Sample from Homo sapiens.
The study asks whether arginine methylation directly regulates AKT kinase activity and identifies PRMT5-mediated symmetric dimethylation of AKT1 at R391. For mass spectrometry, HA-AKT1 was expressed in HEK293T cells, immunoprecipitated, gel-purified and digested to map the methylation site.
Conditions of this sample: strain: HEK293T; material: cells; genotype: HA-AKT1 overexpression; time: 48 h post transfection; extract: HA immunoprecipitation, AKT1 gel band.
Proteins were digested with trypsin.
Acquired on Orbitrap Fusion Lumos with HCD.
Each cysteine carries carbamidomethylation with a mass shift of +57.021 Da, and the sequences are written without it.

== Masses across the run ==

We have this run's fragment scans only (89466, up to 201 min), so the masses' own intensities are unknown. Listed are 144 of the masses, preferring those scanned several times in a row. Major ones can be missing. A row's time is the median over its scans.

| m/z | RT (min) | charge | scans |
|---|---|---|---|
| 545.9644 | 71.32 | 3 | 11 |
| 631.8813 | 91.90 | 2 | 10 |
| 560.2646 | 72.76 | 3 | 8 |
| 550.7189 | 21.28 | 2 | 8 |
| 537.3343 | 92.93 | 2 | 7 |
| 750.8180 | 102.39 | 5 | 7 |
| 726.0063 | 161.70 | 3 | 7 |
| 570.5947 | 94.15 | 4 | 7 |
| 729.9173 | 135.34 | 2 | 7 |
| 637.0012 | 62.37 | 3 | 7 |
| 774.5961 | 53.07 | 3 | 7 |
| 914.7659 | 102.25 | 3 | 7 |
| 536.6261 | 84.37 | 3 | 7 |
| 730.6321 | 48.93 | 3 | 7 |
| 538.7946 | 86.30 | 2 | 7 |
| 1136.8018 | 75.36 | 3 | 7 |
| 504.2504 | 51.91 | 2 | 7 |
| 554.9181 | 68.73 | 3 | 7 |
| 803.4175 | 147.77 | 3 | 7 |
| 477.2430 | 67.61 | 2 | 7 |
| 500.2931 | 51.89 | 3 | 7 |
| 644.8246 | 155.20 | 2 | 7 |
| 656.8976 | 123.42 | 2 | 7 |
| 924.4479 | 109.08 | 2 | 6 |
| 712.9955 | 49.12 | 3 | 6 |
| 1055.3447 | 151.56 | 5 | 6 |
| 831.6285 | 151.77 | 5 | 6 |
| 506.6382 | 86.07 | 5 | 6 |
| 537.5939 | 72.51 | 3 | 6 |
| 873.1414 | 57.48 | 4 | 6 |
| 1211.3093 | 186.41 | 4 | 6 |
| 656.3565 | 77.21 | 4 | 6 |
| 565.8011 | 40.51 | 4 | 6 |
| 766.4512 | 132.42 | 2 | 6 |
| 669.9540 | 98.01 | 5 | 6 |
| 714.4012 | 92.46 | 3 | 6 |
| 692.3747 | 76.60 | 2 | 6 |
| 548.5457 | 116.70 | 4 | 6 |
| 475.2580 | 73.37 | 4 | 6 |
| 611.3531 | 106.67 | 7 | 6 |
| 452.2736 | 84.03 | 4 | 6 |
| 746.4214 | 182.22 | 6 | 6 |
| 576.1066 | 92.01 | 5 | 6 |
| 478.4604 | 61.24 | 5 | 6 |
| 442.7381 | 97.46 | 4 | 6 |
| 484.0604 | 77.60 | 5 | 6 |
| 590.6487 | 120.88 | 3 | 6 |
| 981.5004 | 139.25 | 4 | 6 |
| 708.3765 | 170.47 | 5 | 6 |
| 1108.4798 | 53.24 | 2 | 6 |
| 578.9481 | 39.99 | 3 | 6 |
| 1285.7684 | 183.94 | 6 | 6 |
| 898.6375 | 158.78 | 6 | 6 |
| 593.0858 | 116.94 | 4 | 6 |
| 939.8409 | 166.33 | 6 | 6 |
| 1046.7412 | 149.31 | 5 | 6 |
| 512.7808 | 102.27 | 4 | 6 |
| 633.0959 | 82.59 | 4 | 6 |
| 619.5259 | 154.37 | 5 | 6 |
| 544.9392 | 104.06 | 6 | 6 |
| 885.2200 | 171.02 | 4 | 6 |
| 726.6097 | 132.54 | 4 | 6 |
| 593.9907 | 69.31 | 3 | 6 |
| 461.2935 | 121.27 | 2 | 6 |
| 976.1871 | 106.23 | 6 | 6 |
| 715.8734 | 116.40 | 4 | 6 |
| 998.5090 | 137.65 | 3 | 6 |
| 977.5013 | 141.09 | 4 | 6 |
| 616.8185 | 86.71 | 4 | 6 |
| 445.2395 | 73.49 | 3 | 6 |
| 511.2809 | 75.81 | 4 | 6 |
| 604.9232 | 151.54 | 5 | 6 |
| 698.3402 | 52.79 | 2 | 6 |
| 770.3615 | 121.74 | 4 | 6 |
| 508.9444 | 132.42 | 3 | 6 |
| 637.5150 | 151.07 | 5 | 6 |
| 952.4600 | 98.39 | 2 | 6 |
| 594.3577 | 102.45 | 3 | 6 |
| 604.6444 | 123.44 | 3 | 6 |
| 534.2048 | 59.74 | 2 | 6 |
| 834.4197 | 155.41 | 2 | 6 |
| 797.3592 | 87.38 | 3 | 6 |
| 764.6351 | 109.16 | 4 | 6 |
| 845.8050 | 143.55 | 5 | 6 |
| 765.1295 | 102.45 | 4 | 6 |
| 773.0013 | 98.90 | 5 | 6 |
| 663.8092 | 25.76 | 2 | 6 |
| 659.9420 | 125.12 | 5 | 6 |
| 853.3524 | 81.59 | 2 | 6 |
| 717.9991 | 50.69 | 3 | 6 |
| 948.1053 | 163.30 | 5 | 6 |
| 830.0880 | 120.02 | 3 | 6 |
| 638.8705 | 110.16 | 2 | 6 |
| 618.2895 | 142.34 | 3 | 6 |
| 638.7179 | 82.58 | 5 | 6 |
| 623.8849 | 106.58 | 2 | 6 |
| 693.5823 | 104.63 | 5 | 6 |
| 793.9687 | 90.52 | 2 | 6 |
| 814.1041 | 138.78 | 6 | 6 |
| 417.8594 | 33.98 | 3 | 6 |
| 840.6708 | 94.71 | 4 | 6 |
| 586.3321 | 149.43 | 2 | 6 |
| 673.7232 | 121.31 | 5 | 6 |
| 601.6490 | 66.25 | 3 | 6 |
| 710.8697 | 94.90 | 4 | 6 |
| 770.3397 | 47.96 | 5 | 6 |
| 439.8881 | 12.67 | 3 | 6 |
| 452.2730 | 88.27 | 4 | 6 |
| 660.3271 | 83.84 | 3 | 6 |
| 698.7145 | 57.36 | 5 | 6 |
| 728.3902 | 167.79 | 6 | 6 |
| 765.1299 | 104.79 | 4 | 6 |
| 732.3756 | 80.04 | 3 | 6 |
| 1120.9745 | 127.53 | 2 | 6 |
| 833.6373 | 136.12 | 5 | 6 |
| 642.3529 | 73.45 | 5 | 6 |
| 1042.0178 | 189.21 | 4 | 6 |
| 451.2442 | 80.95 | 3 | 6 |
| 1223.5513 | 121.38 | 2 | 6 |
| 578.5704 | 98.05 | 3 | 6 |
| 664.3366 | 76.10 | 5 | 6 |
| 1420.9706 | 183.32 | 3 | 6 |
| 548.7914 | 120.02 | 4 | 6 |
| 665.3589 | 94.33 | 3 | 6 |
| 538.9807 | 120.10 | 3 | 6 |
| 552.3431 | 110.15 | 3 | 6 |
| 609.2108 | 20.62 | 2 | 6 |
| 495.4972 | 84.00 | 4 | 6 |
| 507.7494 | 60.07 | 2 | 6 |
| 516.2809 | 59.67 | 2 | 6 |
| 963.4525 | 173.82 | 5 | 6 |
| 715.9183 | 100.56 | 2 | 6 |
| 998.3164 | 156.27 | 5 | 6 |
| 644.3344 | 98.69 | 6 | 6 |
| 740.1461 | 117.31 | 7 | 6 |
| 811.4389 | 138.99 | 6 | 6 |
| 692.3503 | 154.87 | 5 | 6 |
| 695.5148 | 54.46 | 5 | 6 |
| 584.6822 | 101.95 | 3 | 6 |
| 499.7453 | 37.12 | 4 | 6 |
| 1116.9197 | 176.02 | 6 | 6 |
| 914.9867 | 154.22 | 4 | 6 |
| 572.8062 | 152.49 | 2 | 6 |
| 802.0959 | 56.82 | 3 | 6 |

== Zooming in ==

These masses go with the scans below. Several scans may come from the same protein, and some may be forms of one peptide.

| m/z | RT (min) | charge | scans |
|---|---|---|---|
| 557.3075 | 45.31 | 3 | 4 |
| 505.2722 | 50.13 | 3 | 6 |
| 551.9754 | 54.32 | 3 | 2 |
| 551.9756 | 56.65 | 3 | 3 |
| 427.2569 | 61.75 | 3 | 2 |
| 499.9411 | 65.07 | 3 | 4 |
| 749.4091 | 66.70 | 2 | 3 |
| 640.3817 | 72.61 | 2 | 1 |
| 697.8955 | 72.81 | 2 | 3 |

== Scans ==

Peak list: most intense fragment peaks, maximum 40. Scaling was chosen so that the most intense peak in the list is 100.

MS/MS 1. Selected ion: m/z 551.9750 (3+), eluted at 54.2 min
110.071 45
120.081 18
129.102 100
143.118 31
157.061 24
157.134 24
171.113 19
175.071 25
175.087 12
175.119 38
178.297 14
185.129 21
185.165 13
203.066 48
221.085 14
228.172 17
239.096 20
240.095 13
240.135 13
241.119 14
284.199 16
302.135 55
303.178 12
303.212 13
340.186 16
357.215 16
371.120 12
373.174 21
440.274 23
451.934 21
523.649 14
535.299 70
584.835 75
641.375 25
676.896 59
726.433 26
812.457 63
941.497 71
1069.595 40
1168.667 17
Ion assignments: {"175.119": "y(1)", "303.212": "y(2)", "440.274": "y(3)", "812.457": "y(6)", "941.497": "y(7)", "1069.595": "y(8)", "535.299": "y(8)^2+", "1168.667": "y(9)", "584.835": "y(9)^2+", "641.375": "y(10)^2+", "676.896": "y(11)^2+", "726.433": "y(12)^2+", "203.066": "b(2)", "302.135": "b(3)", "373.174": "b(4)", "357.215": "b(7)^2+", "175.071": "a(2)", "143.118": "VA-CO internal", "157.134": "AI-CO internal", "171.113": "VA internal", "185.129": "AI internal", "228.172": "VK internal", "284.199": "VAI internal", "110.071": "H immonium"}
Likeliest peptide: SDVAIVKEGW[+15.9949]LHKR, favoured
From: RAC-alpha serine/threonine-protein kinase (AKT1, P31749), if the peptide is right

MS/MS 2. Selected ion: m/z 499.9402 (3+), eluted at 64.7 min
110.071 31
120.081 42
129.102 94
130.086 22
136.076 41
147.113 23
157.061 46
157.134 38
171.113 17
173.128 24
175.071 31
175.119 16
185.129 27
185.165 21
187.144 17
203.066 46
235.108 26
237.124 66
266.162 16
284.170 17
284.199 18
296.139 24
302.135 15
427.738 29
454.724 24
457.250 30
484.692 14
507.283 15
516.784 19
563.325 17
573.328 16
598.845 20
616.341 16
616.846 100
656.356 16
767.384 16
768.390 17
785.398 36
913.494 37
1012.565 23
Ion assignments: {"147.113": "y(1)", "284.170": "y(2)", "656.356": "y(5)", "785.398": "y(6)", "913.494": "y(7)", "457.250": "y(7)^2+", "1012.565": "y(8)", "563.325": "y(9)^2+", "598.845": "y(10)^2+", "203.066": "b(2)", "302.135": "b(3)", "129.102": "y(1)-H2O", "130.086": "y(1)-NH3", "266.162": "y(2)-H2O", "767.384": "y(6)-H2O", "175.071": "a(2)", "284.199": "VAI internal", "110.071": "H immonium"}
Likeliest peptide: SDVAIVKEGW[+15.9949]LHK, favoured
From: RAC-alpha serine/threonine-protein kinase (AKT1, P31749), if the peptide is right

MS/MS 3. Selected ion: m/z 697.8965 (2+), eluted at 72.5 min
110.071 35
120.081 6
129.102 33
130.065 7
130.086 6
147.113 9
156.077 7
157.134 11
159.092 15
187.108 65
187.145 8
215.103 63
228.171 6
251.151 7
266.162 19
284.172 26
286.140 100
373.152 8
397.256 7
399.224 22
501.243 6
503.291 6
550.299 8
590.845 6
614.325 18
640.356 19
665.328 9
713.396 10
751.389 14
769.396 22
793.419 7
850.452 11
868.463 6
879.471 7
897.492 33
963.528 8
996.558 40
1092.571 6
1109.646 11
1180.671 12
Ion assignments: {"147.113": "y(1)", "284.172": "y(2)", "397.256": "y(3)", "640.356": "y(5)", "769.396": "y(6)", "897.492": "y(7)", "996.558": "y(8)", "1109.646": "y(9)", "1180.671": "y(10)", "590.845": "y(10)^2+", "215.103": "b(2)", "286.140": "b(3)", "399.224": "b(4)", "129.102": "y(1)-H2O", "130.086": "y(1)-NH3", "266.162": "y(2)-H2O", "751.389": "y(6)-H2O", "187.108": "a(2)", "228.171": "VK internal", "251.151": "LH internal", "373.152": "EGW internal", "501.243": "KEGW internal", "110.071": "H immonium", "159.092": "W immonium"}
Likeliest peptide: DVAIVKEGWLHK, secure
From: RAC-alpha serine/threonine-protein kinase (AKT1, P31749)

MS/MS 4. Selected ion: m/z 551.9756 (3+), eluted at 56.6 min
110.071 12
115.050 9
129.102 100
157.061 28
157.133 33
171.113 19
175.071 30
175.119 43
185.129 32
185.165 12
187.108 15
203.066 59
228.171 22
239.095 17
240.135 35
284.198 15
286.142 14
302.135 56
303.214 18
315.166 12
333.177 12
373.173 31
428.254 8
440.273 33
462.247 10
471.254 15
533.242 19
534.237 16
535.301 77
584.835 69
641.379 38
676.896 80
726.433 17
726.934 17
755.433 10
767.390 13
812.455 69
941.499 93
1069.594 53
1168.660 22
Ion assignments: {"175.119": "y(1)", "303.214": "y(2)", "440.273": "y(3)", "755.433": "y(5)", "812.455": "y(6)", "941.499": "y(7)", "471.254": "y(7)^2+", "1069.594": "y(8)", "535.301": "y(8)^2+", "1168.660": "y(9)", "584.835": "y(9)^2+", "641.379": "y(10)^2+", "676.896": "y(11)^2+", "726.433": "y(12)^2+", "203.066": "b(2)", "302.135": "b(3)", "373.173": "b(4)", "462.247": "y(7)-H2O^2+", "175.071": "a(2)", "157.133": "AI-CO internal", "171.113": "VA internal", "185.129": "AI internal", "228.171": "VK internal", "284.198": "VAI internal", "286.142": "DVA internal", "315.166": "KEG internal", "110.071": "H immonium", "726.934": "y(12)^2+ iso1"}
Likeliest peptide: SDVAIVKEGW[+15.9949]LHKR, favoured
From: RAC-alpha serine/threonine-protein kinase (AKT1, P31749), if the peptide is right

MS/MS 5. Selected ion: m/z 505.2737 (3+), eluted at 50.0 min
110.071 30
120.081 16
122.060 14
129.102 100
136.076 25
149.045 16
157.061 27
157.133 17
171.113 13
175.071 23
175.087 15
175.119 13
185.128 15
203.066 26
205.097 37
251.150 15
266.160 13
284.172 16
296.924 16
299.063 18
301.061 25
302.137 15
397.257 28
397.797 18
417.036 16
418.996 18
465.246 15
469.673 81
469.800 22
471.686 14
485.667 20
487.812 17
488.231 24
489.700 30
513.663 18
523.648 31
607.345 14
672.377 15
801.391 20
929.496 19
Ion assignments: {"284.172": "y(2)", "397.257": "y(3)", "801.391": "y(6)", "465.246": "y(7)^2+", "203.066": "b(2)", "302.137": "b(3)", "129.102": "y(1)-H2O", "266.160": "y(2)-H2O", "175.071": "a(2)", "110.071": "H immonium"}
Likeliest peptide: SDVAIVKEGW[+31.9898]LHK, probable
From: RAC-alpha serine/threonine-protein kinase (AKT1, P31749)

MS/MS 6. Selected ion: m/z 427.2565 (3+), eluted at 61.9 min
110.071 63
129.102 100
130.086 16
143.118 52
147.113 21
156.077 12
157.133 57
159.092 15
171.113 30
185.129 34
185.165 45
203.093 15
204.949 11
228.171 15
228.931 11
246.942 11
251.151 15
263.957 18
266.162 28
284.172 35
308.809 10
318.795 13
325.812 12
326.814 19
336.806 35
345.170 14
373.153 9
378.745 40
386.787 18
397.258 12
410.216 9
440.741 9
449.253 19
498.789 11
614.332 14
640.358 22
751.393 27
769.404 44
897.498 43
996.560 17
Compared with scan 3, this peptide measures about 115.03 Da lighter. Recurring here: that scan's y(1), y(2), y(3), y(5), y(6), y(7) and y(8). Shifted by that mass: scan 3's b(3) to 171.113 (b(2) here).
Ion assignments: {"147.113": "y(1)", "284.172": "y(2)", "397.258": "y(3)", "640.358": "y(5)", "769.404": "y(6)", "897.498": "y(7)", "449.253": "y(7)^2+", "996.560": "y(8)", "171.113": "b(2)", "498.789": "b(9)^2+", "129.102": "y(1)-H2O", "130.086": "y(1)-NH3", "266.162": "y(2)-H2O", "751.393": "y(6)-H2O", "440.741": "y(7)-NH3^2+", "143.118": "a(2)", "157.133": "AI-CO internal", "185.129": "AI internal", "228.171": "VK internal", "251.151": "LH internal", "373.153": "EGW internal", "110.071": "H immonium", "159.092": "W immonium"}
Likeliest peptide: VAIVKEGWLHK, secure
From: RAC-alpha serine/threonine-protein kinase (AKT1, P31749)

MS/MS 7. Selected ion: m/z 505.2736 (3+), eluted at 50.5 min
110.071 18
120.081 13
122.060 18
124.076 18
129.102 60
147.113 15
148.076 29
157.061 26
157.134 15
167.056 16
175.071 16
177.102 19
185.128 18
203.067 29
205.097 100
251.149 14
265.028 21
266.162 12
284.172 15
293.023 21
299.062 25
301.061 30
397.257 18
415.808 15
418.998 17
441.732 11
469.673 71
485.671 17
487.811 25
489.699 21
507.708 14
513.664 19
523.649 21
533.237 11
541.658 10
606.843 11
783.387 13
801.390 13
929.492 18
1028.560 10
The same precursor as scan 5. The peaks in common include that scan's b(2), y(2), y(3) and y(6).
Ion assignments: {"147.113": "y(1)", "284.172": "y(2)", "397.257": "y(3)", "801.390": "y(6)", "929.492": "y(7)", "1028.560": "y(8)", "606.843": "y(10)^2+", "203.067": "b(2)", "129.102": "y(1)-H2O", "266.162": "y(2)-H2O", "783.387": "y(6)-H2O", "441.732": "b(9)-NH3^2+", "175.071": "a(2)", "533.237": "KEGW[+31.9898] internal", "110.071": "H immonium"}
Likeliest peptide: SDVAIVKEGW[+31.9898]LHK, probable
From: RAC-alpha serine/threonine-protein kinase (AKT1, P31749)

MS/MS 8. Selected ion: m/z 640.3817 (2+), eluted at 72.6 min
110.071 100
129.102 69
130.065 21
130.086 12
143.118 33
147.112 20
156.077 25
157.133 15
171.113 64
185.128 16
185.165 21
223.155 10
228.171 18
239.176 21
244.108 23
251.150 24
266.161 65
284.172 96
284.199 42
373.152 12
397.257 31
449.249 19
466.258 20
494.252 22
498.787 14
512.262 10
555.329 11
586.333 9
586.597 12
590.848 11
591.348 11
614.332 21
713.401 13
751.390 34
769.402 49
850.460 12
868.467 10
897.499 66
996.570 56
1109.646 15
The same neutral mass as scan 6, at another charge, but 11 min later. Shared peaks include that scan's b(2), y(1), y(2), y(3), y(6), y(7) and y(7)^2+.
Ion assignments: {"147.112": "y(1)", "284.172": "y(2)", "397.257": "y(3)", "769.402": "y(6)", "897.499": "y(7)", "449.249": "y(7)^2+", "498.787": "y(8)^2+", "1109.646": "y(9)", "555.329": "y(9)^2+", "590.848": "y(10)^2+", "171.113": "b(2)", "284.199": "b(3)", "129.102": "y(1)-H2O", "130.086": "y(1)-NH3", "266.161": "y(2)-H2O", "751.390": "y(6)-H2O", "143.118": "a(2)", "157.133": "AI-CO internal", "185.128": "AI internal", "223.155": "LH-CO internal", "228.171": "VK internal", "244.108": "GW internal", "251.150": "LH internal", "373.152": "EGW internal", "494.252": "GWLH internal", "110.071": "H immonium", "591.348": "y(10)^2+ iso1"}
Likeliest peptide: VAIVKEGWLHK, secure
From: RAC-alpha serine/threonine-protein kinase (AKT1, P31749)

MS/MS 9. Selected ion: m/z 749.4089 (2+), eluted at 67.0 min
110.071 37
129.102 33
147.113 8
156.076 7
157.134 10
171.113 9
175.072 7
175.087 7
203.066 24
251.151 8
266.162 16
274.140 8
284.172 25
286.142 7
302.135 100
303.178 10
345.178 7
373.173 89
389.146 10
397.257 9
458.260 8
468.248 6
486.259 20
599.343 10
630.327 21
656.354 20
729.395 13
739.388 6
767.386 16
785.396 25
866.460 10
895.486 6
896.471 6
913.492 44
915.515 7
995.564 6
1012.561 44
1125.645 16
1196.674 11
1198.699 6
Compared with scan 7, this peptide measures about 16.00 Da lighter. Recurring here: that scan's b(2), y(1), y(2) and y(3). Shifted by that mass: that scan's y(6) to 785.396, y(7) to 913.492, y(8) to 1012.561.
Ion assignments: {"147.113": "y(1)", "284.172": "y(2)", "397.257": "y(3)", "656.354": "y(5)", "785.396": "y(6)", "913.492": "y(7)", "1012.561": "y(8)", "1125.645": "y(9)", "1196.674": "y(10)", "203.066": "b(2)", "302.135": "b(3)", "373.173": "b(4)", "486.259": "b(5)", "129.102": "y(1)-H2O", "266.162": "y(2)-H2O", "767.386": "y(6)-H2O", "895.486": "y(7)-H2O", "896.471": "y(7)-NH3", "468.248": "b(5)-H2O", "175.072": "a(2)", "274.140": "a(3)", "345.178": "a(4)", "458.260": "a(5)", "171.113": "VA internal", "251.151": "LH internal", "286.142": "DVA internal", "389.146": "EGW[+15.9949] internal", "110.071": "H immonium"}
Likeliest peptide: SDVAIVKEGW[+15.9949]LHK, favoured
From: RAC-alpha serine/threonine-protein kinase (AKT1, P31749), if the peptide is right

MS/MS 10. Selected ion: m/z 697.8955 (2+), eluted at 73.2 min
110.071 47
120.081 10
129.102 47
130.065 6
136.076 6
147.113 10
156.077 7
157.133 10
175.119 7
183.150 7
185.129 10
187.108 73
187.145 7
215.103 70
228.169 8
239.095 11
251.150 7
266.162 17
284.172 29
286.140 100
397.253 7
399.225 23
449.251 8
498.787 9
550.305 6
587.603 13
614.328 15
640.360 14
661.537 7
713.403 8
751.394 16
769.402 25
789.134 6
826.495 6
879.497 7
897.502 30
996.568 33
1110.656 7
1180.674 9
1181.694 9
The same precursor as scan 3. The peaks in common include that scan's y(1), y(2), y(3), y(5), y(6), y(7), y(8) and y(10).
Ion assignments: {"147.113": "y(1)", "284.172": "y(2)", "397.253": "y(3)", "640.360": "y(5)", "769.402": "y(6)", "897.502": "y(7)", "449.251": "y(7)^2+", "996.568": "y(8)", "498.787": "y(8)^2+", "1180.674": "y(10)", "215.103": "b(2)", "286.140": "b(3)", "399.225": "b(4)", "129.102": "y(1)-H2O", "266.162": "y(2)-H2O", "751.394": "y(6)-H2O", "879.497": "y(7)-H2O", "187.108": "a(2)", "157.133": "AI-CO internal", "185.129": "AI internal", "228.169": "VK internal", "251.150": "LH internal", "110.071": "H immonium"}
Likeliest peptide: DVAIVKEGWLHK, secure
From: RAC-alpha serine/threonine-protein kinase (AKT1, P31749)

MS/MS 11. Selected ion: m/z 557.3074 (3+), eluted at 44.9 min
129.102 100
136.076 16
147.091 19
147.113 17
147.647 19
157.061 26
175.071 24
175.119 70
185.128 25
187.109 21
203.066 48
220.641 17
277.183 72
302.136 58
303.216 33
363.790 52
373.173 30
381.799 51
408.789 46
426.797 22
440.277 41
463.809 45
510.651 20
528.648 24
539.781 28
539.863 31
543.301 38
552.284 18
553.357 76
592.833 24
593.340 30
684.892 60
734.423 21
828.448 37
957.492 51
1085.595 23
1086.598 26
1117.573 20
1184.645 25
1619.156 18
Compared with scan 5, the neutral mass is about 156.10 Da heavier. The peaks in common include that scan's b(2) and b(3). Moved by the same mass, divided by the ion's charge: that scan's y(2) to 440.277 (y(3) here), y(3) to 553.357 (y(4) here), y(6) to 957.492 (y(7) here), y(7)^2+ to 543.301 (y(8)^2+ here).
Ion assignments: {"175.119": "y(1)", "303.216": "y(2)", "440.277": "y(3)", "220.641": "y(3)^2+", "553.357": "y(4)", "277.183": "y(4)^2+", "828.448": "y(6)", "957.492": "y(7)", "1085.595": "y(8)", "543.301": "y(8)^2+", "1184.645": "y(9)", "592.833": "y(9)^2+", "684.892": "y(11)^2+", "734.423": "y(12)^2+", "203.066": "b(2)", "302.136": "b(3)", "373.173": "b(4)", "1117.573": "b(10)", "175.071": "a(2)", "185.128": "AI internal", "593.340": "y(9)^2+ iso1", "1086.598": "y(8) iso1"}
Likeliest peptide: SDVAIVKEGW[+31.9898]LHKR, probable
From: RAC-alpha serine/threonine-protein kinase (AKT1, P31749)

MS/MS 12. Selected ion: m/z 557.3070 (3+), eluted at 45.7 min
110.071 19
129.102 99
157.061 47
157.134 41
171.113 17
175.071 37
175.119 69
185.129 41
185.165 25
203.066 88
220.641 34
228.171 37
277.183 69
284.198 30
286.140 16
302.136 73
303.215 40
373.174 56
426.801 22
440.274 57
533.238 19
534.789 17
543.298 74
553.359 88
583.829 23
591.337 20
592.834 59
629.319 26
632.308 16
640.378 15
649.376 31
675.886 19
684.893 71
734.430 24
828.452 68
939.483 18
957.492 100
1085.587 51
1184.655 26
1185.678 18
The same precursor as scan 11. The peaks in common include that scan's y(6), y(7), y(8), y(8)^2+, y(9), y(9)^2+, y(11)^2+ and y(12)^2+.
Ion assignments: {"175.119": "y(1)", "303.215": "y(2)", "440.274": "y(3)", "220.641": "y(3)^2+", "553.359": "y(4)", "277.183": "y(4)^2+", "828.452": "y(6)", "957.492": "y(7)", "1085.587": "y(8)", "543.298": "y(8)^2+", "1184.655": "y(9)", "592.834": "y(9)^2+", "649.376": "y(10)^2+", "684.893": "y(11)^2+", "734.430": "y(12)^2+", "203.066": "b(2)", "302.136": "b(3)", "373.174": "b(4)", "939.483": "y(7)-H2O", "534.789": "y(8)-NH3^2+", "583.829": "y(9)-H2O^2+", "675.886": "y(11)-H2O^2+", "175.071": "a(2)", "157.134": "AI-CO internal", "171.113": "VA internal", "185.129": "AI internal", "228.171": "VK internal", "284.198": "VAI internal", "286.140": "DVA internal", "533.238": "KEGW[+31.9898] internal", "110.071": "H immonium"}
Likeliest peptide: SDVAIVKEGW[+31.9898]LHKR, probable
From: RAC-alpha serine/threonine-protein kinase (AKT1, P31749)

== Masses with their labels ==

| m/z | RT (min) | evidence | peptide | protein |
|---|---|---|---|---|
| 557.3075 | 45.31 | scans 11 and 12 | SDVAIVKEGW[+31.9898]LHKR | AKT1 |
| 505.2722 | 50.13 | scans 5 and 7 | SDVAIVKEGW[+31.9898]LHK | AKT1 |
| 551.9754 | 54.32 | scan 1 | SDVAIVKEGW[+15.9949]LHKR (uncertain) | AKT1, if the peptide is right |
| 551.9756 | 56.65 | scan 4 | SDVAIVKEGW[+15.9949]LHKR (uncertain) | AKT1, if the peptide is right |
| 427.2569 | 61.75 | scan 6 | VAIVKEGWLHK | AKT1 |
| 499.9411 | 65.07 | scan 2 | SDVAIVKEGW[+15.9949]LHK (uncertain) | AKT1, if the peptide is right |
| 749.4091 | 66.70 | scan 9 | SDVAIVKEGW[+15.9949]LHK (uncertain) | AKT1, if the peptide is right |
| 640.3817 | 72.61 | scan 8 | VAIVKEGWLHK | AKT1 |
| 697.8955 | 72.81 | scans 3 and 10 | DVAIVKEGWLHK | AKT1 |

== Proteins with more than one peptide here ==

- Scans 3, 5, 6, 7, 8, 10, 11 and 12: 4 peptides of RAC-alpha serine/threonine-protein kinase (AKT1, P31749). These scans cover residues 2-15 of its 480 residues. Scans 1, 2, 4 and 9 may belong here too.